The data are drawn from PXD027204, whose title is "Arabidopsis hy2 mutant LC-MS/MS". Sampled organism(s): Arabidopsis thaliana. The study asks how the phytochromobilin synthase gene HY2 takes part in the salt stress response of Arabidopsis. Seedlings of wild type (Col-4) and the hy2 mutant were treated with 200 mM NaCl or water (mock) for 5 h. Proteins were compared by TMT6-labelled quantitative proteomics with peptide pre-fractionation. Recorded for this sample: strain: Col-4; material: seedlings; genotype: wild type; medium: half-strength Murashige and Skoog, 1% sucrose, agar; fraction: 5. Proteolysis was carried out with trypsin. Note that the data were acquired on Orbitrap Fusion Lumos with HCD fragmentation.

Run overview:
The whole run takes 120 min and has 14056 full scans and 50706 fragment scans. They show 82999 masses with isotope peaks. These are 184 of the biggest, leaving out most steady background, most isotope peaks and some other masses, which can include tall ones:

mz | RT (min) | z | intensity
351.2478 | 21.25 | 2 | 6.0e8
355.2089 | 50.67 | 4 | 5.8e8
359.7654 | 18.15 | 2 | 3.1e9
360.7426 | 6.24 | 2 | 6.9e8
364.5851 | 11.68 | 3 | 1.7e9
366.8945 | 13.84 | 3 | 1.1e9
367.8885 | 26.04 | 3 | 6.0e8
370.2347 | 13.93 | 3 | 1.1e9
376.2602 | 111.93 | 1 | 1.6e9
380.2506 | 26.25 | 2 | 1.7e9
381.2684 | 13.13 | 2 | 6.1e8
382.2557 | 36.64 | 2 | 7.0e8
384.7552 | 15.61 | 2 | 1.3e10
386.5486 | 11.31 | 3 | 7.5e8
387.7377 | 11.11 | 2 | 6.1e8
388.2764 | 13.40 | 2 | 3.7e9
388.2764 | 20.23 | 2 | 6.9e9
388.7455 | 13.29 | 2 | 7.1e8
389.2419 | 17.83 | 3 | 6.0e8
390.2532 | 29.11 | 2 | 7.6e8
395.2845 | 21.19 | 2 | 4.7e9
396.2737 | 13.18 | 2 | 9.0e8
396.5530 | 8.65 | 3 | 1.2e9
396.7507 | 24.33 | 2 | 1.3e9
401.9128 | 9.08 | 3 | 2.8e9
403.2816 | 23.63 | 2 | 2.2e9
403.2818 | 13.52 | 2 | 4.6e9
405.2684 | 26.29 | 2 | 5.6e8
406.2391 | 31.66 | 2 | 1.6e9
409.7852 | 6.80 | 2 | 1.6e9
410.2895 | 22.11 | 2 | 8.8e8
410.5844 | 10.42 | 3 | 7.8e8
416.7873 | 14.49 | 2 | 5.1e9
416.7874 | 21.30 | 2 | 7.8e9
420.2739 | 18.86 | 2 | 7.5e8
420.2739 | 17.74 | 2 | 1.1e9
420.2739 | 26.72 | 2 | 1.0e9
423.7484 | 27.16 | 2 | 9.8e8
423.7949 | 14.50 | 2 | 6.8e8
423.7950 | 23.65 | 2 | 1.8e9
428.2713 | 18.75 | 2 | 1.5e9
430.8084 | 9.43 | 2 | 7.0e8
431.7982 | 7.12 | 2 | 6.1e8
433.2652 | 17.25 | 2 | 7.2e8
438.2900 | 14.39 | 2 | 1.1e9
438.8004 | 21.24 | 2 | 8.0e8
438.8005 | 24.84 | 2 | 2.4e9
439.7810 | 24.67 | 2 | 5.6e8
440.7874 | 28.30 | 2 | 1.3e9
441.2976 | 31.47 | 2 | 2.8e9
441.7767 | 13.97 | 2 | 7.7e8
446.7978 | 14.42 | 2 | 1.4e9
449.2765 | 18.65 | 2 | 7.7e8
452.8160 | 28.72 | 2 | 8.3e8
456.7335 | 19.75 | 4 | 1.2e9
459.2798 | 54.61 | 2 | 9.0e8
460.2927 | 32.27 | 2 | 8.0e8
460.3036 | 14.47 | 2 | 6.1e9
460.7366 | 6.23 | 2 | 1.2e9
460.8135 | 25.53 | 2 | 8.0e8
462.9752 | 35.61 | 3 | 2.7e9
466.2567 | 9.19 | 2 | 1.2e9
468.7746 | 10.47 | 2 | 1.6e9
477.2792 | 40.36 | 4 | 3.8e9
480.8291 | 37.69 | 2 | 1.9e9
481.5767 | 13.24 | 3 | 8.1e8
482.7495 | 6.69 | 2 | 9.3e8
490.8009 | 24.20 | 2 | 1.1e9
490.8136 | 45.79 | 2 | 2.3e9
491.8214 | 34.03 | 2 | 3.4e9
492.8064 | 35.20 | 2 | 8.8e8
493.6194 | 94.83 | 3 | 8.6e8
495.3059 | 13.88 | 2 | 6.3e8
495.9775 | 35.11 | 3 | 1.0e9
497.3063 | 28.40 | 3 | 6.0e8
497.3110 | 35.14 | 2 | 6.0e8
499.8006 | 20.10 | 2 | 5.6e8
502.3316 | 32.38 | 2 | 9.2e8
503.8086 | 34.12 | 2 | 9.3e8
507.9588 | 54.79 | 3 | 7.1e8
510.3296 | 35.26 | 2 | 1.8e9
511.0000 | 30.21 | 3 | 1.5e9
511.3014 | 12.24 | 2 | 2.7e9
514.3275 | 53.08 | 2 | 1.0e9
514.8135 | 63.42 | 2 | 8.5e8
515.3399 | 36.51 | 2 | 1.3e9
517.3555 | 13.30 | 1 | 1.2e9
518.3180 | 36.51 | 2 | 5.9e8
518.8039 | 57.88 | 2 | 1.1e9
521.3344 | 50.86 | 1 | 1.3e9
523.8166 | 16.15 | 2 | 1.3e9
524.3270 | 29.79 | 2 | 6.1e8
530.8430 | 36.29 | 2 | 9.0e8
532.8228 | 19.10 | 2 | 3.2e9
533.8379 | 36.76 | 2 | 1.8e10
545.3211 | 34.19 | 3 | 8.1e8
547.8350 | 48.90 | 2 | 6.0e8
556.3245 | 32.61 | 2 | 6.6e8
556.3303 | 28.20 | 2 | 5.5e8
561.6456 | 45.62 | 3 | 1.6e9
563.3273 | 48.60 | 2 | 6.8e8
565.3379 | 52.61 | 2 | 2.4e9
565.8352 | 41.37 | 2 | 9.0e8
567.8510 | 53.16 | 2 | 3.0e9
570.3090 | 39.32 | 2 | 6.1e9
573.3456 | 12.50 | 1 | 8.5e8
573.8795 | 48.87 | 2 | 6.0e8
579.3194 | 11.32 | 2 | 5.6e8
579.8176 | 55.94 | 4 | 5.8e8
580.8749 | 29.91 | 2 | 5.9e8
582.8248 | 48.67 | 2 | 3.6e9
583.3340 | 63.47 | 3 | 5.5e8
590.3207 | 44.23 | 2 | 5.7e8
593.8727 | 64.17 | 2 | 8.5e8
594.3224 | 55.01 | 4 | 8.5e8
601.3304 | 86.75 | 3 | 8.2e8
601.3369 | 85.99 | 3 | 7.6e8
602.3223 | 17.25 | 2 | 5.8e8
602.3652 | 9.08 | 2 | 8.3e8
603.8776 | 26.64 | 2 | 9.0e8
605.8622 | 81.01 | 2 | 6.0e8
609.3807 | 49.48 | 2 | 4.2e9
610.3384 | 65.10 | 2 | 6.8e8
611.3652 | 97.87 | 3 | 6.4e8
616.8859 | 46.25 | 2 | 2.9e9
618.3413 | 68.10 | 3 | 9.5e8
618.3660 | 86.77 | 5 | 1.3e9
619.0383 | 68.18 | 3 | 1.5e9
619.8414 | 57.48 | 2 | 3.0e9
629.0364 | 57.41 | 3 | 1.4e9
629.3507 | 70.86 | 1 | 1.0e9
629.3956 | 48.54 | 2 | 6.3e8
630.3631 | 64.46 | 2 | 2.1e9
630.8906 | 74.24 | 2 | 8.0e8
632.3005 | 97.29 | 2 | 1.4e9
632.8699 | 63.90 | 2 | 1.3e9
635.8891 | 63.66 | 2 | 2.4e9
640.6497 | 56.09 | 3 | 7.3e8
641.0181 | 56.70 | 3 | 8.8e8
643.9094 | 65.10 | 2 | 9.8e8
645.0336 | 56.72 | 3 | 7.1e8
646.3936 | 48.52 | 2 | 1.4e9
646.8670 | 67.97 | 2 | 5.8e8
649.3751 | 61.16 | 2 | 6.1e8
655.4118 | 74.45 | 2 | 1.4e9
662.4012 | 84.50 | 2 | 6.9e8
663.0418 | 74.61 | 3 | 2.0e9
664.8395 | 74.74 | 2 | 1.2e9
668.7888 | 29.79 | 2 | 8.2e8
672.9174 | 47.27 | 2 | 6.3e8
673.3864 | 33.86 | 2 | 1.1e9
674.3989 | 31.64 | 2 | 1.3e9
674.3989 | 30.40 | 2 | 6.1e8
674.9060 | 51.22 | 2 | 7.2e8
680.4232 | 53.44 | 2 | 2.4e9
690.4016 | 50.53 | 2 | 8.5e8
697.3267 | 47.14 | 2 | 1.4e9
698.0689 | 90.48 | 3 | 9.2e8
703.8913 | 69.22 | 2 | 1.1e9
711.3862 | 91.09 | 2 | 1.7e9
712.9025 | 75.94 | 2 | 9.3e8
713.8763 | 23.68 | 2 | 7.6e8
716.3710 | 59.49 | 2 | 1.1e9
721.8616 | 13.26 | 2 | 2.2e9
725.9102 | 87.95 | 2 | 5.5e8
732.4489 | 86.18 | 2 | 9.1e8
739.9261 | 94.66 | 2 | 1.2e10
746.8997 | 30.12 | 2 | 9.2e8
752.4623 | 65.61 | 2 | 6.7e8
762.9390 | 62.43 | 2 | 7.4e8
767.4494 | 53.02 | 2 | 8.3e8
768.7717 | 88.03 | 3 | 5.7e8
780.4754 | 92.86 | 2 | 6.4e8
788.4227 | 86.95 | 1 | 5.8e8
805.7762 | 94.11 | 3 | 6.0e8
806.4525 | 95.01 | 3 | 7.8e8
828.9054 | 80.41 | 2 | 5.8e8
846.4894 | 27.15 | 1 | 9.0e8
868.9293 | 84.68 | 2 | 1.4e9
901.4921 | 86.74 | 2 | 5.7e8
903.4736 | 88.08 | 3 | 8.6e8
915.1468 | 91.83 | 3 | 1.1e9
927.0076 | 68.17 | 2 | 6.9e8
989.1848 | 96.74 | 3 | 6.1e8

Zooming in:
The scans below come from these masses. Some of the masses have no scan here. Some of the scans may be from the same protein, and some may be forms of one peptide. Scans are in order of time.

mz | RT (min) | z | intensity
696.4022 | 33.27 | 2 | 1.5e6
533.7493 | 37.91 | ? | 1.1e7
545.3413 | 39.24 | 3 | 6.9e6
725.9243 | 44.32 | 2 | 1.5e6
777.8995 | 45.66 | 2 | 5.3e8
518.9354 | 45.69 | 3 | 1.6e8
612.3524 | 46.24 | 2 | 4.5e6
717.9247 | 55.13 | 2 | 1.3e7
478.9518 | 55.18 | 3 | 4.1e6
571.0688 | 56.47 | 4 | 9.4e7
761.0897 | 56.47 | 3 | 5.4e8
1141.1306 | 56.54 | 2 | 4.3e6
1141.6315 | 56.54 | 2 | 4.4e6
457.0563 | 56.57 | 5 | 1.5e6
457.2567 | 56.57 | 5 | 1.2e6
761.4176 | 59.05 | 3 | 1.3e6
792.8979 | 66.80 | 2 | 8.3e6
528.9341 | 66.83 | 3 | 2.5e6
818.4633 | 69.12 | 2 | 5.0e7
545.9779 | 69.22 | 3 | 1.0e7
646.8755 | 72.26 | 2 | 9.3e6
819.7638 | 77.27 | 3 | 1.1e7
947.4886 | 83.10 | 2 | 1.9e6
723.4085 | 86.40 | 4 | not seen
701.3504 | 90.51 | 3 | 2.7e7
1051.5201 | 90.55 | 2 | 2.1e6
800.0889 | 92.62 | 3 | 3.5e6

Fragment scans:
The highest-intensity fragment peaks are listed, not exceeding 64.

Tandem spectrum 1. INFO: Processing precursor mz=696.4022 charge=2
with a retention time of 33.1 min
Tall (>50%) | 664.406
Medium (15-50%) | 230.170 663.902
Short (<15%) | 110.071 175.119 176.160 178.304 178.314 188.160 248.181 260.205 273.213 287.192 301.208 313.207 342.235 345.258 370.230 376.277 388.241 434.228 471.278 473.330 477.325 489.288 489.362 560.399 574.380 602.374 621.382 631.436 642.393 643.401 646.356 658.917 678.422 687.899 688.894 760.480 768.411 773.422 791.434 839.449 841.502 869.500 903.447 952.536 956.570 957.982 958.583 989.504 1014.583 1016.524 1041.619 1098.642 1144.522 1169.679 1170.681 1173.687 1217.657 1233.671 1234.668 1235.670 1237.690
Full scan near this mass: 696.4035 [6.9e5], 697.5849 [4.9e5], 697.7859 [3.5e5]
Annotation: y1+ +K(+229.16) = 376.277, y2+ +L = 489.362, y3+ +A = 560.399, y4+ +A = 631.436, y5+ +E = 760.480, y7+ +PT = 958.583, b1+ +(+229.16)-G = 287.192, b2+ +M(+15.99) = 434.228, b7+ = 903.447, b8+ +L = 1016.524, y7-NH3++ = 471.278, y8-CH4SO+ = 1041.619, b2-CH4SO+ = 370.230, b6-CH4SO+ = 768.411, b7-CH4SO+ = 839.449, b8-CH4SO+ = 952.536, parent-CH4SO++ = 664.406, tag ion = 230.170
Plausible peptides:
1. (+229.16)-GM(+15.99)PTEAALK(+229.16) - very strong, 99%
Source protein: Calcium-transporting ATPase 1, endoplasmic reticulum-type (ECA1, P92939) (or a close relative)

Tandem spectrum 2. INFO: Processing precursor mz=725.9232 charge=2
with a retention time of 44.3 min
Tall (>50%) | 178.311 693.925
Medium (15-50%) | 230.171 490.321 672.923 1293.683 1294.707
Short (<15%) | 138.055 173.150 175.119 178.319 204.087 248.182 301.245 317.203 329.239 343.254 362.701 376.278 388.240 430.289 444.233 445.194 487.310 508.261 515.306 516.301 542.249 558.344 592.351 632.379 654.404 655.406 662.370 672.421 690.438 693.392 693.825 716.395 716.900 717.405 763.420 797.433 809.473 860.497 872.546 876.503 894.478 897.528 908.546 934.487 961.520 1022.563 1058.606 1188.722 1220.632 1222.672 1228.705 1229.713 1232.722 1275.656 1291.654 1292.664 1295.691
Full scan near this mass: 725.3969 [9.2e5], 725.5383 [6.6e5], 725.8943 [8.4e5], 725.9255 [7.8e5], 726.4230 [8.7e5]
Annotation: y1+ +K(+229.16) = 376.278, y2+ +N = 490.321, y4+ +GD = 662.370, y5+ +T = 763.420, y6+ +I = 876.503, b1+ +(+229.16)-V = 329.239, b7+ = 961.520, y8-CH4SO+ = 1058.606, b7-CH4SO+ = 897.528, a1+ = 301.245, parent-CH4SO++ = 693.925, parent-NH3++ = 717.405, tag ion = 230.171
Plausible peptides:
1. (+229.16)-VM(+15.99)VITGDNK(+229.16) - strong, 90%
Source protein: Calcium-transporting ATPase 1, endoplasmic reticulum-type (ECA1, P92939) (or a close relative)

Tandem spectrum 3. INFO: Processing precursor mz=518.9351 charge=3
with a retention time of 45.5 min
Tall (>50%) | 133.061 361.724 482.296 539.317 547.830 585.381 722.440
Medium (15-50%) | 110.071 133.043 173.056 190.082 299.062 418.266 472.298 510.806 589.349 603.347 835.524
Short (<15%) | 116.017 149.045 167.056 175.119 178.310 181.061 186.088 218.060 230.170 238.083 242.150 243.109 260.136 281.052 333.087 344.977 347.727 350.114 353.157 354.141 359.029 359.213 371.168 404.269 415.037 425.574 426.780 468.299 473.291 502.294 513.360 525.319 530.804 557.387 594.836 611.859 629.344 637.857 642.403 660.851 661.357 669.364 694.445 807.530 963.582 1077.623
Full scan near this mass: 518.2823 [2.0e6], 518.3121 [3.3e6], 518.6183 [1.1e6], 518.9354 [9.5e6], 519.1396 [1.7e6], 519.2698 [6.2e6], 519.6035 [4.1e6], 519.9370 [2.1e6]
Annotation: y1+ +N = 133.061, y2+ +G = 190.082, y3+ +C(+57.02) = 350.114, b1+ +(+229.16)-E = 359.213, b2+ +I = 472.298, b3+ +L = 585.381, b4+ +H = 722.440, b4++ = 361.724, b5+ +I = 835.524, b5++ = 418.266, b6+ +Q = 963.582, b6++ = 482.296, b7++ +G = 510.806, b8+ +G = 1077.623, b8++ = 539.317, b9++ +Q = 603.347, y2-NH3+ = 173.056, y3-NH3+ = 333.087, b6-H2O++ = 473.291, b7-NH3++ = 502.294, b8-NH3++ = 530.804, b9-NH3++ = 594.836, a3+ = 557.387, a4+ = 694.445, a5+ = 807.530, int. QG = 186.088, int. C(+57.02)G = 218.060, int. IQ = 242.150, int. QGG = 243.109, int. QGGQ = 371.168, imm(H) = 110.071, imm(C(cam)) = 133.043, tag ion = 230.170
Plausible peptides:
1. (+229.16)-EILHIQGGQC(+57.02)GN - very strong, 99%
Source protein: Tubulin beta-3 chain (TUBB3, Q9ASR0) (or a close relative)

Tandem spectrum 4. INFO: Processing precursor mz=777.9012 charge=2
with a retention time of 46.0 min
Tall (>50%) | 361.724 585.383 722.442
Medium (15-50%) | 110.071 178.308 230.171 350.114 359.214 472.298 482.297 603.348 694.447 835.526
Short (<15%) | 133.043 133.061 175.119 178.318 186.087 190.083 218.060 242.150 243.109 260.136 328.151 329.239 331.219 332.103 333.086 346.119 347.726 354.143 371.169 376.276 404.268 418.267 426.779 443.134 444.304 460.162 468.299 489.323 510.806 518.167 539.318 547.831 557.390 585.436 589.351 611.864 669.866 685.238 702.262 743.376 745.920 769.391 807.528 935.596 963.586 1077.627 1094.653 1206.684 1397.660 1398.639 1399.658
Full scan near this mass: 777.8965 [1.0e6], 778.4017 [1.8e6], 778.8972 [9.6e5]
Same neutral mass as scan 3, in a different charge state and at about the same time. The peaks in common include that scan's b6++, b7++, b8+, b8++, b9++, y1+, y2+ and y3+.
Annotation: y1+ +N = 133.061, y2+ +G = 190.083, y3+ +C(+57.02) = 350.114, b1+ +(+229.16)-E = 359.214, b2+ +I = 472.298, b3+ +L = 585.383, b4+ +H = 722.442, b5+ +I = 835.526, b6+ +Q = 963.586, b6++ = 482.297, b7++ +G = 510.806, b8+ +G = 1077.627, b8++ = 539.318, b9++ +Q = 603.348, y3-H2O+ = 332.103, y3-NH3+ = 333.086, y4-H2O+ = 460.162, y5-NH3+ = 518.167, a1+ = 331.219, a2+ = 444.304, a3+ = 557.390, a4+ = 694.447, a5+ = 807.528, a6+ = 935.596, parent-NH3++ = 769.391, int. QG = 186.087, int. C(+57.02)G = 218.060, int. IQ = 242.150, int. QGG = 243.109, int. GQC(+57.02) = 346.119, int. QGGQ = 371.169, imm(H) = 110.071, imm(C(cam)) = 133.043, tag ion = 230.171
Plausible peptides:
1. (+229.16)-EILHIQGGQC(+57.02)GN - very strong, 99%
Source protein: Tubulin beta-3 chain (TUBB3, Q9ASR0) (or a close relative)

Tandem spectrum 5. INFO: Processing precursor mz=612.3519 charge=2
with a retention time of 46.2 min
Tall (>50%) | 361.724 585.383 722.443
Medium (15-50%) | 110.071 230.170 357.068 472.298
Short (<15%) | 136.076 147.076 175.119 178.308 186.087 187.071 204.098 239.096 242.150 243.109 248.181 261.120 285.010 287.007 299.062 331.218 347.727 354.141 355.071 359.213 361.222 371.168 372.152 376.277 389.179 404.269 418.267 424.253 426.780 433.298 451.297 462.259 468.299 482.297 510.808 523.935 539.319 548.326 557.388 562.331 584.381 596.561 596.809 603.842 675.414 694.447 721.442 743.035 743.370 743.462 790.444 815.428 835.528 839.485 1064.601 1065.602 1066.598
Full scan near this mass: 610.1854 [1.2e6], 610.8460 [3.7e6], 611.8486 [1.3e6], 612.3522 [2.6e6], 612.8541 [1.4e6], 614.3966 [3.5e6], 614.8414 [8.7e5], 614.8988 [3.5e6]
Relative to scan 3, the neutral mass is about 331.09 Da lighter. The peaks in common include that scan's b3+, b4+, b4++, b5+, b5++, b6++, b7++ and b8++.
Annotation: y1+ +Q = 147.076, y2+ +G = 204.098, y3+ +G = 261.120, y4+ +Q = 389.179, b1+ +(+229.16)-E = 359.213, b2+ +I = 472.298, b3+ +L = 585.383, b4+ +H = 722.443, b4++ = 361.724, b5+ +I = 835.528, b5++ = 418.267, b6++ +Q = 482.297, b7++ +G = 510.808, b8++ +G = 539.319, y2-H2O+ = 186.087, y2-NH3+ = 187.071, y3-H2O+ = 243.109, y4-H2O+ = 371.168, y4-NH3+ = 372.152, a1+ = 331.218, a3+ = 557.388, a4+ = 694.447, parent-NH3++ = 603.842, int. IQ = 242.150, imm(H) = 110.071, tag ion = 230.170
Plausible peptides:
1. (+229.16)-EILHIQGGQ - very strong, 99%
Source protein: Tubulin beta-3 chain (TUBB3, Q9ASR0) (or a close relative)

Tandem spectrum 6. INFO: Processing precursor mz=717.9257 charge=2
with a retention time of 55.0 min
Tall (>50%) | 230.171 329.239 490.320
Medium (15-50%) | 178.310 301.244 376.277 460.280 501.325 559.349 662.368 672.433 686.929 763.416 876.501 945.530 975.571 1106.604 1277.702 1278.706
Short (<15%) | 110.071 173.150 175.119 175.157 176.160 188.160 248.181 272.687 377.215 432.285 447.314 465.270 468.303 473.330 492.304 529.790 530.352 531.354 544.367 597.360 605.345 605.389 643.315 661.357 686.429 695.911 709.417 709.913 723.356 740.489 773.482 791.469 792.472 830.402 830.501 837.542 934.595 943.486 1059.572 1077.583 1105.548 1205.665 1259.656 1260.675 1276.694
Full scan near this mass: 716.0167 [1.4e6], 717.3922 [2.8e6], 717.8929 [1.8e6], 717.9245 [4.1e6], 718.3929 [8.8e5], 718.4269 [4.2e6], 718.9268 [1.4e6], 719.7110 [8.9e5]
Compared with scan 2, the neutral mass is about 15.99 Da lighter. Shared peaks include scan 2's b1+, y1+, y2+, y4+, y5+ and y6+. Moved by the same mass: that scan's b7+ to 945.530.
Annotation: y1+ +K(+229.16) = 376.277, y2+ +N = 490.320, y3+ +D = 605.345, y4+ +G = 662.368, y5+ +T = 763.416, y6+ +I = 876.501, y7+ +V = 975.571, y8+ +M = 1106.604, b1+ +(+229.16)-V = 329.239, b2+ +M = 460.280, b3+ +V = 559.349, b4+ +I = 672.433, b5+ +T = 773.482, b6+ +G = 830.501, b7+ +D = 945.530, b8+ +N = 1059.572, a1+ = 301.244, a2+ = 432.285, a3+ = 531.354, parent-NH3++ = 709.417, tag ion = 230.171, parent-NH3++ M+1 = 709.913
Plausible peptides:
1. (+229.16)-VMVITGDNK(+229.16) - very strong, 99%
Source protein: Calcium-transporting ATPase 1, endoplasmic reticulum-type (ECA1, P92939) (or a close relative)
Probable co-eluting peptide: (+229.16)-VYLWHETTR (2+, m/z 717.39): y1+ = 175.119, y3+ = 377.215, b2+ = 492.304, b3+ = 605.389, y5+ = 643.315, b4+ = 791.469, y8+ = 1105.548

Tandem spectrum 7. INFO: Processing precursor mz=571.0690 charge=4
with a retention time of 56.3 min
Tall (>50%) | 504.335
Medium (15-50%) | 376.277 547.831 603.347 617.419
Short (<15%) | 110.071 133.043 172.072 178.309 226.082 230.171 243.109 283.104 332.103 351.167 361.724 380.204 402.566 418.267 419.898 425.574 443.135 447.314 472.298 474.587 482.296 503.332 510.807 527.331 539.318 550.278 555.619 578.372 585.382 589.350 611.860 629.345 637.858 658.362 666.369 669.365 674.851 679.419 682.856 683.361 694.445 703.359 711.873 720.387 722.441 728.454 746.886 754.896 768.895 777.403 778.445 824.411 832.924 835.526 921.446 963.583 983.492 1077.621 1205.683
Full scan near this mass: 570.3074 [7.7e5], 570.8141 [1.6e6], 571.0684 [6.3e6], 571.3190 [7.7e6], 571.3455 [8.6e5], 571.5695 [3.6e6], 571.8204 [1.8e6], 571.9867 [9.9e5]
Against scan 4, the neutral mass is about 726.46 Da heavier. Shared peaks include scan 4's b4+, b5+, b6+, b6++, b7++, b8+, b8++ and b9++.
Annotation: y1+ +K(+229.16) = 376.277, y2+ +A = 447.314, y3+ +G = 504.335, y4+ +I = 617.419, b2+ +(+229.16)-EI = 472.298, b3+ +L = 585.382, b4+ +H = 722.441, b4++ = 361.724, b5+ +I = 835.526, b5++ = 418.267, b6+ +Q = 963.583, b6++ = 482.296, b7++ +G = 510.807, b8+ +G = 1077.621, b8++ = 539.318, b9+ +Q = 1205.683, b9++ = 603.347, b10++ +C(+57.02) = 683.361, b11++ +G = 711.873, b12++ +N = 768.895, b13++ +Q = 832.924, y5-NH3+ = 728.454, b10-NH3++ = 674.851, b11-NH3++ = 703.359, b13-NH3++ = 824.411, a4+ = 694.445, int. GN = 172.072, int. NQ = 243.109, int. C(+57.02)GN = 332.103, imm(H) = 110.071, imm(C(cam)) = 133.043, tag ion = 230.171
Plausible peptides:
1. (+229.16)-EILHIQGGQC(+57.02)GNQIGAK(+229.16) - very strong, 99%
Source protein: Tubulin beta-3 chain (TUBB3, Q9ASR0) (or a close relative)

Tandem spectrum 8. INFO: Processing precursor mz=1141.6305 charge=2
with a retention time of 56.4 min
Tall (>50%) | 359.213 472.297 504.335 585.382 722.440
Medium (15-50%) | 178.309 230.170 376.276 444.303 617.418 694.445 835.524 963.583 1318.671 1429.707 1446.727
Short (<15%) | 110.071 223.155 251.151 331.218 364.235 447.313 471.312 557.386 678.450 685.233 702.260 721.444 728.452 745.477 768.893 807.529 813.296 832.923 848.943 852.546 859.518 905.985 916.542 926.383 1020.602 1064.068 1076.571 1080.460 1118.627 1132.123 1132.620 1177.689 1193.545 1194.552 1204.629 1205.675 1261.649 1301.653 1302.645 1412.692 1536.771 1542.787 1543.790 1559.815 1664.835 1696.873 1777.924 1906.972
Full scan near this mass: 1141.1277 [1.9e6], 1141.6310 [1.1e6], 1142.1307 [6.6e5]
Annotation: y1+ +K(+229.16) = 376.276, y2+ +A = 447.313, y3+ +G = 504.335, y4+ +I = 617.418, y5+ +Q = 745.477, y6+ +N = 859.518, y7+ +G = 916.542, y8+ +C(+57.02) = 1076.571, y9+ +Q = 1204.629, y10+ +G = 1261.649, y11+ +G = 1318.671, y12+ +Q = 1446.727, y13+ +I = 1559.815, y14+ +H = 1696.873, y14++ = 848.943, b1+ +(+229.16)-E = 359.213, b2+ +I = 472.297, b3+ +L = 585.382, b4+ +H = 722.440, b5+ +I = 835.524, b6+ +Q = 963.583, b7+ +G = 1020.602, b9+ +GQ = 1205.675, b12+ +C(+57.02)GN = 1536.771, b12++ = 768.893, b13+ +Q = 1664.835, b13++ = 832.923, b14+ +I = 1777.924, y5-NH3+ = 728.452, y11-NH3+ = 1301.653, y12-NH3+ = 1429.707, y13-NH3+ = 1542.787, a1+ = 331.218, a2+ = 444.303, a3+ = 557.386, a4+ = 694.445, a5+ = 807.529, a9+ = 1177.689, parent-H2O++ = 1132.123, parent-NH3++ = 1132.620, int. LH-CO = 223.155, int. LH = 251.151, int. ILH = 364.235, imm(H) = 110.071, tag ion = 230.170, y11-NH3+ M+1 = 1302.645, y13-NH3+ M+1 = 1543.790
Plausible peptides:
1. (+229.16)-EILHIQGGQC(+57.02)GNQIGAK(+229.16) at M+1 - very strong, 99%
Source protein: Tubulin beta-3 chain (TUBB3, Q9ASR0) (or a close relative)

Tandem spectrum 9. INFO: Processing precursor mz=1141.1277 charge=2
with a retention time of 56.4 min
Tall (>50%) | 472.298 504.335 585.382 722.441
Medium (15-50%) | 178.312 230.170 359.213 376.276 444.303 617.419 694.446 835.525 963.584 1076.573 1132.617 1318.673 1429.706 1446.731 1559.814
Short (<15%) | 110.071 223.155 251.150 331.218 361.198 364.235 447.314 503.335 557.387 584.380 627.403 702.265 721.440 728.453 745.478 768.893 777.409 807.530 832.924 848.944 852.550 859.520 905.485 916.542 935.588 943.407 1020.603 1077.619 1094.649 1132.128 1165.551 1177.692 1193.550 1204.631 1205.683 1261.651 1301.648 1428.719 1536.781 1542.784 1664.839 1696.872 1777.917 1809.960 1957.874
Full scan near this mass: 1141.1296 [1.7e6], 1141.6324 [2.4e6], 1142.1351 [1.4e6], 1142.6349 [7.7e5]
Same neutral mass as scan 7, at another charge and at about the same time. The peaks in common include that scan's b8+, b9+, b12++, b13++, y1+, y2+, y3+ and y4+.
Annotation: y1+ +K(+229.16) = 376.276, y2+ +A = 447.314, y3+ +G = 504.335, y4+ +I = 617.419, y5+ +Q = 745.478, y6+ +N = 859.520, y7+ +G = 916.542, y8+ +C(+57.02) = 1076.573, y9+ +Q = 1204.631, y10+ +G = 1261.651, y11+ +G = 1318.673, y12+ +Q = 1446.731, y13+ +I = 1559.814, y14+ +H = 1696.872, y14++ = 848.944, y15+ +L = 1809.960, y15++ = 905.485, b1+ +(+229.16)-E = 359.213, b2+ +I = 472.298, b3+ +L = 585.382, b4+ +H = 722.441, b5+ +I = 835.525, b6+ +Q = 963.584, b7+ +G = 1020.603, b8+ +G = 1077.619, b9+ +Q = 1205.683, b12+ +C(+57.02)GN = 1536.781, b12++ = 768.893, b13+ +Q = 1664.839, b13++ = 832.924, b14+ +I = 1777.917, y5-NH3+ = 728.453, y11-NH3+ = 1301.648, y12-NH3+ = 1429.706, y13-NH3+ = 1542.784, a1+ = 331.218, a2+ = 444.303, a3+ = 557.387, a4+ = 694.446, a5+ = 807.530, a6+ = 935.588, a9+ = 1177.692, parent-H2O++ = 1132.128, parent-NH3++ = 1132.617, int. LH-CO = 223.155, int. LH = 251.150, int. ILH = 364.235, imm(H) = 110.071, tag ion = 230.170
Plausible peptides:
1. (+229.16)-EILHIQGGQC(+57.02)GNQIGAK(+229.16) - very strong, 99%
Source protein: Tubulin beta-3 chain (TUBB3, Q9ASR0) (or a close relative)

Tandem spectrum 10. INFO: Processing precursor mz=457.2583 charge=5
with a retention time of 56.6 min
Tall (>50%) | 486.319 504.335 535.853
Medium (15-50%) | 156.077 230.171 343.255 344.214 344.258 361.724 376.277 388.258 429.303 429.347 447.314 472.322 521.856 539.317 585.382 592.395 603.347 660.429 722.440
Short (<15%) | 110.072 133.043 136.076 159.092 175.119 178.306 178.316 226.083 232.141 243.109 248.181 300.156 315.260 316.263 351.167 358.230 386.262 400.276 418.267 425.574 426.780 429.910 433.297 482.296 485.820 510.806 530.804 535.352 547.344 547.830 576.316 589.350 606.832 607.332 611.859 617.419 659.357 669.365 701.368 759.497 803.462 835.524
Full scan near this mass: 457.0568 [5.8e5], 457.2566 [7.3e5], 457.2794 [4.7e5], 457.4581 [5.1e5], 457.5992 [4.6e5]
Annotation: y1+ +K(+229.16) = 376.277, y2+ +A = 447.314, y3+ +G = 504.335, y4+ +I = 617.419, b3+ +(+229.16)-EIL = 585.382, b4+ +H = 722.440, b4++ = 361.724, b5+ +I = 835.524, b5++ = 418.267, b6++ +Q = 482.296, b7++ +G = 510.806, b8++ +G = 539.317, b9++ +Q = 603.347, y2-H2O+ = 429.303, b8-NH3++ = 530.804, int. QGG = 243.109, imm(H) = 110.072, imm(C(cam)) = 133.043, tag ion = 230.171
Plausible peptides:
1. (+229.16)-EILHIQGGQC(+57.02)GNQIGAK(+229.16) at M+1 - very strong, 98%
Source protein: Tubulin beta-3 chain (TUBB3, Q9ASR0) (or a close relative)

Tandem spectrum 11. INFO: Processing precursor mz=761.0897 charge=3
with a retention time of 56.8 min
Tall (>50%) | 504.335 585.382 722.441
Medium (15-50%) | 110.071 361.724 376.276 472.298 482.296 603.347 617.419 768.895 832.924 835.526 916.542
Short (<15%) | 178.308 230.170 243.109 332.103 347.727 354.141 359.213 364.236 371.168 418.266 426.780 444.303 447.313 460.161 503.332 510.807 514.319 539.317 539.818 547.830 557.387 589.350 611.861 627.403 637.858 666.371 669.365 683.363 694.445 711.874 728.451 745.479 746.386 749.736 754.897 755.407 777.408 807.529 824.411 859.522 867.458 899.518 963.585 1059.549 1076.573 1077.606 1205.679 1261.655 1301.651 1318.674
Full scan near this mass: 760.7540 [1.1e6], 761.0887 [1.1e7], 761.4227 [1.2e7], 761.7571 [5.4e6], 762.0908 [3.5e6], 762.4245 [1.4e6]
The same neutral mass as scan 7, at another charge and at about the same time. Shared peaks include that scan's b10++, b11++, b12++, b13++, y1+, y2+, y3+ and y4+.
Annotation: y1+ +K(+229.16) = 376.276, y2+ +A = 447.313, y3+ +G = 504.335, y4+ +I = 617.419, y5+ +Q = 745.479, y6+ +N = 859.522, y7+ +G = 916.542, y8+ +C(+57.02) = 1076.573, y10+ +GQ = 1261.655, y11+ +G = 1318.674, b1+ +(+229.16)-E = 359.213, b2+ +I = 472.298, b3+ +L = 585.382, b4+ +H = 722.441, b4++ = 361.724, b5+ +I = 835.526, b5++ = 418.266, b6+ +Q = 963.585, b6++ = 482.296, b7++ +G = 510.807, b8++ +G = 539.317, b9+ +Q = 1205.679, b9++ = 603.347, b10++ +C(+57.02) = 683.363, b11++ +G = 711.874, b12++ +N = 768.895, b13++ +Q = 832.924, y5-NH3+ = 728.451, y7-NH3+ = 899.518, y8-NH3+ = 1059.549, y11-NH3+ = 1301.651, b13-NH3++ = 824.411, a2+ = 444.303, a3+ = 557.387, a4+ = 694.445, a5+ = 807.529, parent-NH3+++ = 755.407, int. NQ = 243.109, int. C(+57.02)GN = 332.103, int. ILH = 364.236, int. QGGQ = 371.168, int. QC(+57.02)GN = 460.161, imm(H) = 110.071, tag ion = 230.170, b8++ M+1 = 539.818
Plausible peptides:
1. (+229.16)-EILHIQGGQC(+57.02)GNQIGAK(+229.16) - very strong, 99%
Source protein: Tubulin beta-3 chain (TUBB3, Q9ASR0) (or a close relative)

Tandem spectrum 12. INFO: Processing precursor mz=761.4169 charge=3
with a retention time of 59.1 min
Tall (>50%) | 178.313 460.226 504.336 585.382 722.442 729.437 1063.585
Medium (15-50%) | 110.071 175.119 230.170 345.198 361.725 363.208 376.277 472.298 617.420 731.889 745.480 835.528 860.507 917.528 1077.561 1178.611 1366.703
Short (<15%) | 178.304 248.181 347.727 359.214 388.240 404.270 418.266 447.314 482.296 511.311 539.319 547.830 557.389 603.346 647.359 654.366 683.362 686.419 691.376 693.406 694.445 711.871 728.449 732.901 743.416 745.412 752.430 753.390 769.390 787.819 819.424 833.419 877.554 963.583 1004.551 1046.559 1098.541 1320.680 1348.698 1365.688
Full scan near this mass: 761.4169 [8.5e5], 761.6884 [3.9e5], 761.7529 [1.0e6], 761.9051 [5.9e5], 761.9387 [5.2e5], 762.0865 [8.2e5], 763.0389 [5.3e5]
Relative to scan 11, this peptide measures about 0.98 Da heavier. Recurring here: that scan's b9++, b10++, b11++, y1+, y2+, y3+, y4+ and y5+. Moved by the same mass, divided by the ion's charge: scan 11's b12++ to 769.390, b13++ to 833.419, y6+ to 860.507, y7+ to 917.528, y8+ to 1077.561.
Annotation: y1+ +K(+229.16) = 376.277, y2+ +A = 447.314, y3+ +G = 504.336, y4+ +I = 617.420, y5+ +Q = 745.480, y6+ +N(+0.98) = 860.507, y7+ +G = 917.528, y8+ +C(+57.02) = 1077.561, b1+ +(+229.16)-E = 359.214, b2+ +I = 472.298, b3+ +L = 585.382, b4+ +H = 722.442, b4++ = 361.725, b5+ +I = 835.528, b5++ = 418.266, b6+ +Q = 963.583, b6++ = 482.296, b8++ +GG = 539.319, b9++ +Q = 603.346, b10++ +C(+57.02) = 683.362, b11++ +G = 711.871, b12++ +N(+0.98) = 769.390, b13++ +Q = 833.419, y5-NH3+ = 728.449, b10-NH3+ = 1348.698, a3+ = 557.389, a4+ = 694.445, imm(H) = 110.071, tag ion = 230.170
Plausible peptides:
1. (+229.16)-EILHIQGGQC(+57.02)GN(+0.98)QIGAK(+229.16) - very strong, 99%
Source protein: Tubulin beta-3 chain (TUBB3, Q9ASR0) (or a close relative)

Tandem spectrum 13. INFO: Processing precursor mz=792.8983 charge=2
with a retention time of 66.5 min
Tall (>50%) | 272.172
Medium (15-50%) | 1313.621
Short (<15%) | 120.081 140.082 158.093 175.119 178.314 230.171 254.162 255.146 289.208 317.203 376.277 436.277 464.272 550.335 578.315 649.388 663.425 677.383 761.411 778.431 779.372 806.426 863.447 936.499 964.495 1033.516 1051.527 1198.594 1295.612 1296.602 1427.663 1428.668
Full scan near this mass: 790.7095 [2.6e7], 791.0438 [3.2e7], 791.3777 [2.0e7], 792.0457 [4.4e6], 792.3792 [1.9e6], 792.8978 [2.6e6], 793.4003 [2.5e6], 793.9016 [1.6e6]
Annotation: y1+ +R = 175.119, y2+ +P = 272.172, y7+ = 779.372, b1+ +(+229.16)-S = 317.203, b2+ +F = 464.272, b3+ +N = 578.315, b4+ +V = 677.383, b5+ +E = 806.426, b6+ +G = 863.447, b7+ +T = 964.495, b8+ +S = 1051.527, b9+ +F = 1198.594, b10+ +D = 1313.621, y1-NH3+ = 158.093, y2-H2O+ = 254.162, y2-NH3+ = 255.146, b8-H2O+ = 1033.516, b10-H2O+ = 1295.612, b10-NH3+ = 1296.602, a1+ = 289.208, a2+ = 436.277, a4+ = 649.388, a5+ = 778.431, a7+ = 936.499, imm(F) = 120.081, tag ion = 230.171
Plausible peptides:
1. (+229.16)-SFNVEGTSFDPR - very strong, 99%
Source protein: Calcium-transporting ATPase 1, endoplasmic reticulum-type (ECA1, P92939) (or a close relative)

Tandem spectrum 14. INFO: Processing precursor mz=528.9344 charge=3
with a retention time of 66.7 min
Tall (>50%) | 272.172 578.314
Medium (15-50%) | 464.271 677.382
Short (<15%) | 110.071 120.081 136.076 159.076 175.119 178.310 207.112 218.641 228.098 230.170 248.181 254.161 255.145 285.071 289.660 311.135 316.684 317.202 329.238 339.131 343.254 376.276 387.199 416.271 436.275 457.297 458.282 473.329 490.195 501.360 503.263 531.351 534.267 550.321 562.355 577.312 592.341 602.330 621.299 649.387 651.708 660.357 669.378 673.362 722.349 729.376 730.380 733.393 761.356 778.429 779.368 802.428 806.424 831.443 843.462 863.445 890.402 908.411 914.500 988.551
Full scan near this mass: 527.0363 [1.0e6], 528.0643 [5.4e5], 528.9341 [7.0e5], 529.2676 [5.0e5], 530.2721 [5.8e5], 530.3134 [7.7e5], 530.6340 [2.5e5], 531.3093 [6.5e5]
The same neutral mass as scan 13, at another charge and at about the same time. Recurring here: scan 13's b2+, b3+, b4+, b5+, b6+, y1+, y2+ and y7+.
Annotation: y1+ +R = 175.119, y2+ +P = 272.172, y3+ +D = 387.199, y4+ +F = 534.267, y5+ +S = 621.299, y6+ +T = 722.349, y7+ +G = 779.368, y8+ +E = 908.411, b1+ +(+229.16)-S = 317.202, b2+ +F = 464.271, b3+ +N = 578.314, b4+ +V = 677.382, b5+ +E = 806.424, b6+ +G = 863.445, y2-H2O+ = 254.161, y2-NH3+ = 255.145, y7-H2O+ = 761.356, y8-H2O+ = 890.402, b4-NH3+ = 660.357, a2+ = 436.275, a3+ = 550.321, a4+ = 649.387, a5+ = 778.429, int. GT = 159.076, imm(F) = 120.081, tag ion = 230.170
Plausible peptides:
1. (+229.16)-SFNVEGTSFDPR - very strong, 99%
Source protein: Calcium-transporting ATPase 1, endoplasmic reticulum-type (ECA1, P92939) (or a close relative)

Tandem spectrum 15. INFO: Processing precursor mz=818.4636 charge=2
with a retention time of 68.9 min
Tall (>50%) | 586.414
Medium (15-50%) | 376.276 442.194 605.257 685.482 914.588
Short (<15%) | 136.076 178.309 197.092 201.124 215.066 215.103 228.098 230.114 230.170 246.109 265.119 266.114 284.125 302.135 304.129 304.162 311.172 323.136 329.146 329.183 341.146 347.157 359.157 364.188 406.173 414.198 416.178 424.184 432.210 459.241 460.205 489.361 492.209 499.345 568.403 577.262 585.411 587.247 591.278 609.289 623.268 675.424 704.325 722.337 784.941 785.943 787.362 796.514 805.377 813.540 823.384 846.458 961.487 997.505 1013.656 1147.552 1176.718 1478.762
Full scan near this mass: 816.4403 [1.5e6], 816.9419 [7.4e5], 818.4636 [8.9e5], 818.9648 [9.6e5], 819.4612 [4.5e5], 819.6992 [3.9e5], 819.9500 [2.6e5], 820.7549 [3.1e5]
Annotation: y1+ +K(+229.16) = 376.276, y2+ +L = 489.361, y3+ +P = 586.414, y4+ +V = 685.482, y5+ +Q = 813.540, y6+ +T = 914.588, y7+ +V = 1013.656, y8+ +Y = 1176.718, b2+ +(+42.01)-AT = 215.103, b3+ +S = 302.135, b4+ +G = 359.157, b5+ +T = 460.205, b6+ +Y = 623.268, b7+ +V = 722.337, b8+ +T = 823.384, y3-H2O+ = 568.403, y5-NH3+ = 796.514, b2-H2O+ = 197.092, b3-H2O+ = 284.125, b4-H2O+ = 341.146, b5-H2O+ = 442.194, b6-H2O+ = 605.257, b7-H2O+ = 704.325, b8-H2O+ = 805.377, a5+ = 432.210, int. VT = 201.124, int. TSG-H2O = 228.098, int. TQ = 230.114, int. TSG = 246.109, int. TY = 265.119, int. VTQ-H2O = 311.172, int. VTQ = 329.183, int. TSGT = 347.157, int. TYV = 364.188, imm(Y) = 136.076, tag ion = 230.170
Plausible peptides:
1. (+42.01)-ATSGTYVTQVPLK(+229.16) - very strong, 99%
Source protein: hypothetical protein (AT9943_LOCUS12109, A0A7G2EQP0)
Probable co-eluting peptide: (+229.16)-TEC(+57.02)LIDGELK(+229.16) (2+, m/z 818.46): y4+ = 675.424, b5+ = 846.458, b6+ = 961.487, b8+ = 1147.552

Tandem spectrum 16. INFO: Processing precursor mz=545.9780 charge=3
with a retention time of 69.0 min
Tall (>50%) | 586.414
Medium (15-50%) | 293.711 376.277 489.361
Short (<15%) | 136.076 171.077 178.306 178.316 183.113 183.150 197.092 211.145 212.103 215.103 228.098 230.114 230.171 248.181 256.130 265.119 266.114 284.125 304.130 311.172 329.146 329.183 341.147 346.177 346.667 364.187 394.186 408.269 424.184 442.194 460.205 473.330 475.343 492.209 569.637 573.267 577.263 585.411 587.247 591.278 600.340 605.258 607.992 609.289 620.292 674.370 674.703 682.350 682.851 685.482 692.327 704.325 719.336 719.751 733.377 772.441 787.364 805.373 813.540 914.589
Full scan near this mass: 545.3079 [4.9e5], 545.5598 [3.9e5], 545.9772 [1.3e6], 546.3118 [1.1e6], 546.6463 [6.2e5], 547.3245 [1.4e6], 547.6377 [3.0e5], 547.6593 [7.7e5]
Same neutral mass as scan 15, at another charge and at about the same time. Recurring here: scan 15's b2+, b5+, y1+, y2+, y3+, y4+, y5+ and y6+.
Annotation: y1+ +K(+229.16) = 376.277, y2+ +L = 489.361, y3+ +P = 586.414, y3++ = 293.711, y4+ +V = 685.482, y5+ +Q = 813.540, y6+ +T = 914.589, b2+ +(+42.01)-AT = 215.103, b5+ +SGT = 460.205, b2-H2O+ = 197.092, b3-H2O+ = 284.125, b4-H2O+ = 341.147, b5-H2O+ = 442.194, b6-H2O+ = 605.258, b7-H2O+ = 704.325, b8-H2O+ = 805.373, int. PL-CO = 183.150, int. PL = 211.145, int. TQ-H2O = 212.103, int. TQ = 230.114, int. TY = 265.119, int. VTQ-H2O = 311.172, int. VTQ = 329.183, int. TYV-H2O = 346.177, int. TYV = 364.187, imm(Y) = 136.076, tag ion = 230.171
Plausible peptides:
1. (+42.01)-ATSGTYVTQVPLK(+229.16) - very strong, 99%
Source protein: hypothetical protein (AT9943_LOCUS12109, A0A7G2EQP0)

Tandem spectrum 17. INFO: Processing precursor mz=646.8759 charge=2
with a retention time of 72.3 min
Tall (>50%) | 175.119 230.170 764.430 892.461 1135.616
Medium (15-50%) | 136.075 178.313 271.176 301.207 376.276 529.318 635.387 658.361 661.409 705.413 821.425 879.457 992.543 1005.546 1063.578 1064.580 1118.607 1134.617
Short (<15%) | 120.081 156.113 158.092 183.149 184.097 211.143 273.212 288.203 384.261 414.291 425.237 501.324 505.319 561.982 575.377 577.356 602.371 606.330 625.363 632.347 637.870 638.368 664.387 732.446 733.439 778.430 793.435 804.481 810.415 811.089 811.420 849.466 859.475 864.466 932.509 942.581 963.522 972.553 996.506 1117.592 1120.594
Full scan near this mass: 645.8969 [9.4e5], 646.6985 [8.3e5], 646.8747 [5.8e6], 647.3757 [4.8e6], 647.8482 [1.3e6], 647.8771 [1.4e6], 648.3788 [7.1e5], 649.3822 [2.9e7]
Annotation: y1+ +R = 175.119, y2+ +L = 288.203, y5+ +YAI = 635.387, y6+ +E = 764.430, y7+ +D = 879.457, y8+ +I = 992.543, b1+ +(+229.16)-A = 301.207, b2+ +I = 414.291, b3+ +D = 529.318, b4+ +E = 658.361, b5+ +Y = 821.425, b6+ +A = 892.461, b7+ +I = 1005.546, y1-NH3+ = 158.092, y2-NH3+ = 271.176, y3-NH3+ = 384.261, a1+ = 273.212, a3+ = 501.324, a5+ = 793.435, a6+ = 864.466, parent-H2O++ = 637.870, imm(Y) = 136.075, tag ion = 230.170, parent-H2O++ M+1 = 638.368
Plausible peptides:
1. (+229.16)-AIDEYAILR - very strong, 99%
Source protein: 26S proteasome non-ATPase regulatory subunit 1 homolog B (RPN2B, Q9MAT0)

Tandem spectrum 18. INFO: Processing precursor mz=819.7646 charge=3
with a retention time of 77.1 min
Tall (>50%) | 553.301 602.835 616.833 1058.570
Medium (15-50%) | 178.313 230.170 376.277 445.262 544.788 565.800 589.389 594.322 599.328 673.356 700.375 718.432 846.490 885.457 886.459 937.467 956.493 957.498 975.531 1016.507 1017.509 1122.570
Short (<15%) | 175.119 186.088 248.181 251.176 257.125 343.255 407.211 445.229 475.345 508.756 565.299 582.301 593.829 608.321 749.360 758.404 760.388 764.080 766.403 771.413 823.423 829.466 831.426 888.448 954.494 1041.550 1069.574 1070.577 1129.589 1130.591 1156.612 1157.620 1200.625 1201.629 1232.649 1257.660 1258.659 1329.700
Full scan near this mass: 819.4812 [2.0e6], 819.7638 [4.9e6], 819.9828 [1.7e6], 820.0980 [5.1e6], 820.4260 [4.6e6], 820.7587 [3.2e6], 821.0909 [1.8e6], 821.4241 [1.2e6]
Annotation: nothing assigned
Plausible peptides: no reliable match

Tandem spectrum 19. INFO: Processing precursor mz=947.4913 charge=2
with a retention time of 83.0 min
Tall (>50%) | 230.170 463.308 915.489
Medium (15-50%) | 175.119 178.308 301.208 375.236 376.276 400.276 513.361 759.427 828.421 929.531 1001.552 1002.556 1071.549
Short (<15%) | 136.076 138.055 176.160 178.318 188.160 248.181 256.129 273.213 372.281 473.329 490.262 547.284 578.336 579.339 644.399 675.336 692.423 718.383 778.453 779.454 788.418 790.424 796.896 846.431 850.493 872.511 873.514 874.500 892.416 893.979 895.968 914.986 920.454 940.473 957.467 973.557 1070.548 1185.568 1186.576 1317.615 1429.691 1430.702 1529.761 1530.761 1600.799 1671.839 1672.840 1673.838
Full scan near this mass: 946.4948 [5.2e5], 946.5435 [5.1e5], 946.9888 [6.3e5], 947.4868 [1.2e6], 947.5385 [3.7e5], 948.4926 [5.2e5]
Annotation: y1+ +R = 175.119, y3+ +SL = 375.236, y4+ +D = 490.262, y8+ = 892.416, b1+ +(+229.16)-A = 301.208, b2+ +V = 400.276, b3+ +L = 513.361, b4+ +M = 644.399, b5+ +D = 759.427, b6+ +L = 872.511, b7+ +E = 1001.552, y8-CH4SO+ = 828.421, y9-CH4SO+ = 957.467, y10-CH4SO+ = 1070.548, y11-CH4SO+ = 1185.568, y13-CH4SO+ = 1429.691, a1+ = 273.213, a2+ = 372.281, a7+ = 973.557, parent-CH4SO++ = 914.986, int. PGT = 256.129, tag ion = 230.170, b6+ M+1 = 873.514, parent-CH4SO++ M+1 = 915.489, b7+ M+1 = 1002.556, y10-CH4SO+ M+1 = 1071.549, y11-CH4SO+ M+1 = 1186.576, y13-CH4SO+ M+1 = 1430.702
Plausible peptides:
1. (+229.16)-AVLMDLEPGTM(+15.99)DSLR at M+1 - very weak, 35%
2. (+229.16)-AVLMDLEPGTM(+15.99)DSIR at M+1 - very weak, 35%
3. (+229.16)-AVLMDLEP(+15.99)GTMDSLR at M+1 - very weak, 25%
Source protein: Tubulin beta-3 chain (TUBB3, Q9ASR0) (or a close relative)

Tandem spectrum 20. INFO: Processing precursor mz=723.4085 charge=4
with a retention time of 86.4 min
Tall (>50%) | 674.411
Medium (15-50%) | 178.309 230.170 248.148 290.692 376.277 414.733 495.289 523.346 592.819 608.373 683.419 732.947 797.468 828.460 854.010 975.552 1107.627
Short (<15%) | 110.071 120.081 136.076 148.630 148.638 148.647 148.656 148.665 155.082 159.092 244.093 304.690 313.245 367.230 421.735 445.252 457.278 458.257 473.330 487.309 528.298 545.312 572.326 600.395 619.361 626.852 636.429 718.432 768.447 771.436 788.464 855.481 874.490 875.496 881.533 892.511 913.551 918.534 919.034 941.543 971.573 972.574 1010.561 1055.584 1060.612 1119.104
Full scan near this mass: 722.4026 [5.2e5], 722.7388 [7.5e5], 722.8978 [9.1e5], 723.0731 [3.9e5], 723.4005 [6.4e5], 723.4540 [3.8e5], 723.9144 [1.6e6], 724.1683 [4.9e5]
Annotation: y1+ +K(+229.16) = 376.277, y2+ +F = 523.346, y3+ +I = 636.429, y6+ +GTS = 881.533, y8+ +PE = 1107.627, y9++ +K(+229.16) = 732.947, y10++ +E = 797.468, y11++ +L = 854.010, y12++ +E = 918.534, y13++ +N = 975.552, y15++ +GL = 1060.612, b1+ +(+229.16)-H = 367.230, b2+ +Q = 495.289, b2++ = 248.148, b3+ +I = 608.373, b3++ = 304.690, b4+ +Y = 771.436, b5+ +G = 828.460, b5++ = 414.733, b6+ +L = 941.543, b7+ +N = 1055.584, b7++ = 528.298, b8++ +E = 592.819, b11++ +LEK(+229.16) = 892.511, y8-H2O++ = 545.312, y10-H2O++ = 788.464, b16-H2O++ = 1119.104, a6+ = 913.551, int. NE = 244.093, int. EK(+229.16) = 487.309, int. LEK(+229.16) = 600.395, imm(H) = 110.071, imm(F) = 120.081, imm(Y) = 136.076, tag ion = 230.170
Plausible peptides:
1. (+229.16)-HQIYGLNELEK(+229.16)PEGTSIFK(+229.16) - strong, 90%
Source protein: Calcium-transporting ATPase 1, endoplasmic reticulum-type (ECA1, P92939) (or a close relative)

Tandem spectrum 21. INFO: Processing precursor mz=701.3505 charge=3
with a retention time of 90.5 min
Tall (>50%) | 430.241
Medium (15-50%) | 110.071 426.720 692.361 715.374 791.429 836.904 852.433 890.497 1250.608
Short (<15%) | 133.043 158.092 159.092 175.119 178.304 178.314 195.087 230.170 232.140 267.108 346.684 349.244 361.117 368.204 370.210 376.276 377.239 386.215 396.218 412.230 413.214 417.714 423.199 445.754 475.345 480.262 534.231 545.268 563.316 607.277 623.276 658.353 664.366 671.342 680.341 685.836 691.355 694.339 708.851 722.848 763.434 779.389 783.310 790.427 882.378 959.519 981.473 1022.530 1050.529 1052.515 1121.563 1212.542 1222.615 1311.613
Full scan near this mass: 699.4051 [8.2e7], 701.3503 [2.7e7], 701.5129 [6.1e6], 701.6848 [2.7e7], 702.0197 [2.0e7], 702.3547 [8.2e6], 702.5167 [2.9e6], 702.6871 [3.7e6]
Annotation: y1+ +R = 175.119, y2+ +G = 232.140, y4+ +PT = 430.241, y5+ +D = 545.268, y6+ +I = 658.353, y7+ +G = 715.374, y8+ +H = 852.433, y8++ = 426.720, y9+ +E = 981.473, y10+ +A = 1052.515, y11+ +C(+57.02) = 1212.542, y12+ +V = 1311.613, b1+ +(+229.16)-F = 377.239, b2+ +W = 563.316, b3+ +E = 692.361, b4+ +V = 791.429, b5+ +V = 890.497, b6+ +C(+57.02) = 1050.529, b7+ +A = 1121.563, b8+ +E = 1250.608, b9++ +H = 694.339, b10++ +G = 722.848, b11++ +I = 779.389, b12++ +D = 836.904, y1-NH3+ = 158.092, y4-H2O+ = 412.230, y4-NH3+ = 413.214, y8-H2O++ = 417.714, a1+ = 349.244, a3+ = 664.366, a4+ = 763.434, a6+ = 1022.530, a8+ = 1222.615, int. HG = 195.087, int. EH = 267.108, int. C(+57.02)AE = 361.117, int. HGID = 423.199, imm(H) = 110.071, imm(C(cam)) = 133.043, imm(W) = 159.092, tag ion = 230.170
Plausible peptides:
1. (+229.16)-FWEVVC(+57.02)AEHGIDPTGR - very strong, 99%
Source protein: Tubulin beta-3 chain (TUBB3, Q9ASR0)

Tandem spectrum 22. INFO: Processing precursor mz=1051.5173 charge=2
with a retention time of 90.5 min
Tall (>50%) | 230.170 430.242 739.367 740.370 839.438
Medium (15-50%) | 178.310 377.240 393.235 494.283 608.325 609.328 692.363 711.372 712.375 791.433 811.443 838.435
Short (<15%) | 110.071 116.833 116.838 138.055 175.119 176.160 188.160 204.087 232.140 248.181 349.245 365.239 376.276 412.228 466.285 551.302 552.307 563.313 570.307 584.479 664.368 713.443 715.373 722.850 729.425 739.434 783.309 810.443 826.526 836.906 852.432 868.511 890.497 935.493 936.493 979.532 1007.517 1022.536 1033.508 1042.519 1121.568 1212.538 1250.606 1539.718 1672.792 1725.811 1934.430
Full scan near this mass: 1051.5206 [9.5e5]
The same neutral mass as scan 21, in a different charge state and at about the same time. Recurring here: scan 21's b10++, b12++, y1+, y2+, y4+, y7+, y8+ and y11+.
Annotation: y1+ +R = 175.119, y2+ +G = 232.140, y4+ +PT = 430.242, y7+ +GID = 715.373, y8+ +H = 852.432, y11+ +C(+57.02)AE = 1212.538, y14+ +EVV = 1539.718, y15+ +W = 1725.811, b1+ +(+229.16)-F = 377.240, b2+ +W = 563.313, b3+ +E = 692.363, b4+ +V = 791.433, b5+ +V = 890.497, b7+ +C(+57.02)A = 1121.568, b8+ +E = 1250.606, b10++ +HG = 722.850, b12+ +ID = 1672.792, b12++ = 836.906, y4-H2O+ = 412.228, a1+ = 349.245, a3+ = 664.368, parent-H2O++ = 1042.519, imm(H) = 110.071, tag ion = 230.170
Plausible peptides:
1. (+229.16)-FWEVVC(+57.02)AEHGIDPTGR - very strong, 99%
Source protein: Tubulin beta-3 chain (TUBB3, Q9ASR0)

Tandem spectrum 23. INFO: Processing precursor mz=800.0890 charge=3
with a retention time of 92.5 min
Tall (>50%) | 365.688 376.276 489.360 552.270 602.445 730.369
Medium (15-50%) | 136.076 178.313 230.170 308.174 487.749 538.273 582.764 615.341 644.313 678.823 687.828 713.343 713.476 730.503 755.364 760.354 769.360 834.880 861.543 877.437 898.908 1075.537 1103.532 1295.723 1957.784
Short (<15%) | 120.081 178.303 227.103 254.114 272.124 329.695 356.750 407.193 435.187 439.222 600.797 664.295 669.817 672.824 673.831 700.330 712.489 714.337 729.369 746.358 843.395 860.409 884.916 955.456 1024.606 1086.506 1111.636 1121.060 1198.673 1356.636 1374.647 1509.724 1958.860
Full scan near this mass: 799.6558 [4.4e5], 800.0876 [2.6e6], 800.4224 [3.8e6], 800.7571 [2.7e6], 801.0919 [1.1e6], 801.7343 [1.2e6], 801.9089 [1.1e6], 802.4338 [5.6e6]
Annotation: y1+ +K(+229.16) = 376.276, y2+ +L = 489.360, y3+ +L = 602.445, y4+ +Q = 730.503, y5+ +M = 861.543, y6+ +Y = 1024.606, y7+ +S = 1111.636, y8+ +S = 1198.673, y9+ +P = 1295.723, b3+ +(+229.16)-RND = 615.341, b3++ = 308.174, b4+ +D = 730.369, b4++ = 365.688, b5+ +F = 877.437, b5++ = 439.222, b6++ +P = 487.749, b7+ +E = 1103.532, b7++ = 552.270, b8++ +P = 600.797, b9++ +S = 644.313, b10+ +S = 1374.647, b10++ = 687.828, b11++ +Y = 769.360, b12++ +M = 834.880, b13++ +Q = 898.908, b14++ +L = 955.456, y4-H2O+ = 712.489, y4-NH3+ = 713.476, b4-NH3+ = 713.343, b5-NH3+ = 860.409, b7-NH3+ = 1086.506, b10-H2O+ = 1356.636, b10-H2O++ = 678.823, b11-H2O++ = 760.354, a7+ = 1075.537, int. PE = 227.103, int. PSS-H2O = 254.114, int. PSS = 272.124, int. PSSY = 435.187, imm(F) = 120.081, imm(Y) = 136.076, tag ion = 230.170
Plausible peptides:
1. (+229.16)-RNDDFPEPSSYMQLLK(+229.16) - very strong, 99%
Source protein: hypothetical protein (AT9943_LOCUS12109, A0A7G2EQP0)

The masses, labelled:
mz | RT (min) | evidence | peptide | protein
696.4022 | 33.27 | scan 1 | (+229.16)-GM(+15.99)PTEAALK(+229.16) | ECA1 (or a close relative)
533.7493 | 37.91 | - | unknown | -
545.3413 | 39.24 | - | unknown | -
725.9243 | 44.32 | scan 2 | (+229.16)-VM(+15.99)VITGDNK(+229.16) | ECA1 (or a close relative)
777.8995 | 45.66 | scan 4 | (+229.16)-EILHIQGGQC(+57.02)GN | TUBB3 (or a close relative)
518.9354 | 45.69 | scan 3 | (+229.16)-EILHIQGGQC(+57.02)GN | TUBB3 (or a close relative)
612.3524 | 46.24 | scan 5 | (+229.16)-EILHIQGGQ | TUBB3 (or a close relative)
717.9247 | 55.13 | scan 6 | (+229.16)-VMVITGDNK(+229.16) | ECA1 (or a close relative)
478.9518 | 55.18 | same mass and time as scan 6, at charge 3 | (+229.16)-VMVITGDNK(+229.16) | ECA1 (or a close relative)
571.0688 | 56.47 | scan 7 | (+229.16)-EILHIQGGQC(+57.02)GNQIGAK(+229.16) | TUBB3 (or a close relative)
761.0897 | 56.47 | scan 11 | (+229.16)-EILHIQGGQC(+57.02)GNQIGAK(+229.16) | TUBB3 (or a close relative)
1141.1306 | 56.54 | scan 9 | (+229.16)-EILHIQGGQC(+57.02)GNQIGAK(+229.16) | TUBB3 (or a close relative)
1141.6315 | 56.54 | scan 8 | (+229.16)-EILHIQGGQC(+57.02)GNQIGAK(+229.16) at M+1 | TUBB3 (or a close relative)
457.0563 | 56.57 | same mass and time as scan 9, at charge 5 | (+229.16)-EILHIQGGQC(+57.02)GNQIGAK(+229.16) | TUBB3 (or a close relative)
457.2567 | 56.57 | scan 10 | (+229.16)-EILHIQGGQC(+57.02)GNQIGAK(+229.16) at M+1 | TUBB3 (or a close relative)
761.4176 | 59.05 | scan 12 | (+229.16)-EILHIQGGQC(+57.02)GN(+0.98)QIGAK(+229.16) | TUBB3 (or a close relative)
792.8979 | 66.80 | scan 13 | (+229.16)-SFNVEGTSFDPR | ECA1 (or a close relative)
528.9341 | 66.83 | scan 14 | (+229.16)-SFNVEGTSFDPR | ECA1 (or a close relative)
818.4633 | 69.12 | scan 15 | (+42.01)-ATSGTYVTQVPLK(+229.16) | hypothetical protein (A0A7G2EQP0)
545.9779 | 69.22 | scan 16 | (+42.01)-ATSGTYVTQVPLK(+229.16) | hypothetical protein (A0A7G2EQP0)
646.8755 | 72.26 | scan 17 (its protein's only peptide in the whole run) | (+229.16)-AIDEYAILR | RPN2B (rests on one peptide)
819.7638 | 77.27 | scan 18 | unknown | -
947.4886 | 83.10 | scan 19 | (+229.16)-AVLMDLEPGTM(+15.99)DSLR at M+1 (site uncertain) | TUBB3 (or a close relative)
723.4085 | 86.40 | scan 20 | (+229.16)-HQIYGLNELEK(+229.16)PEGTSIFK(+229.16) | ECA1 (or a close relative)
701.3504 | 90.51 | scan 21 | (+229.16)-FWEVVC(+57.02)AEHGIDPTGR | TUBB3
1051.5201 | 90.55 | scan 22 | (+229.16)-FWEVVC(+57.02)AEHGIDPTGR | TUBB3
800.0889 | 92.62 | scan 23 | (+229.16)-RNDDFPEPSSYMQLLK(+229.16) | hypothetical protein (A0A7G2EQP0)

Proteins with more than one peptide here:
- Scans 1, 2, 6, 13, 14 and 20: 4 peptides of Calcium-transporting ATPase 1, endoplasmic reticulum-type (ECA1, P92939). These scans cover residues 55-73, 410-421, 463-471 and 649-657 of its 1061 residues. Each could also come from a close relative.
- Scans 3, 4, 5, 7, 8, 9, 10, 11, 12, 19, 21 and 22: 5 peptides of Tubulin beta-3 chain (TUBB3, Q9ASR0). These scans cover residues 3-35 and 63-77 of its 450 residues. 4 of the peptides could also come from a close relative.
- Scans 15, 16 and 23: 2 peptides of hypothetical protein (AT9943_LOCUS12109, A0A7G2EQP0). These scans cover residues 2-14 and 124-139 of its 226 residues.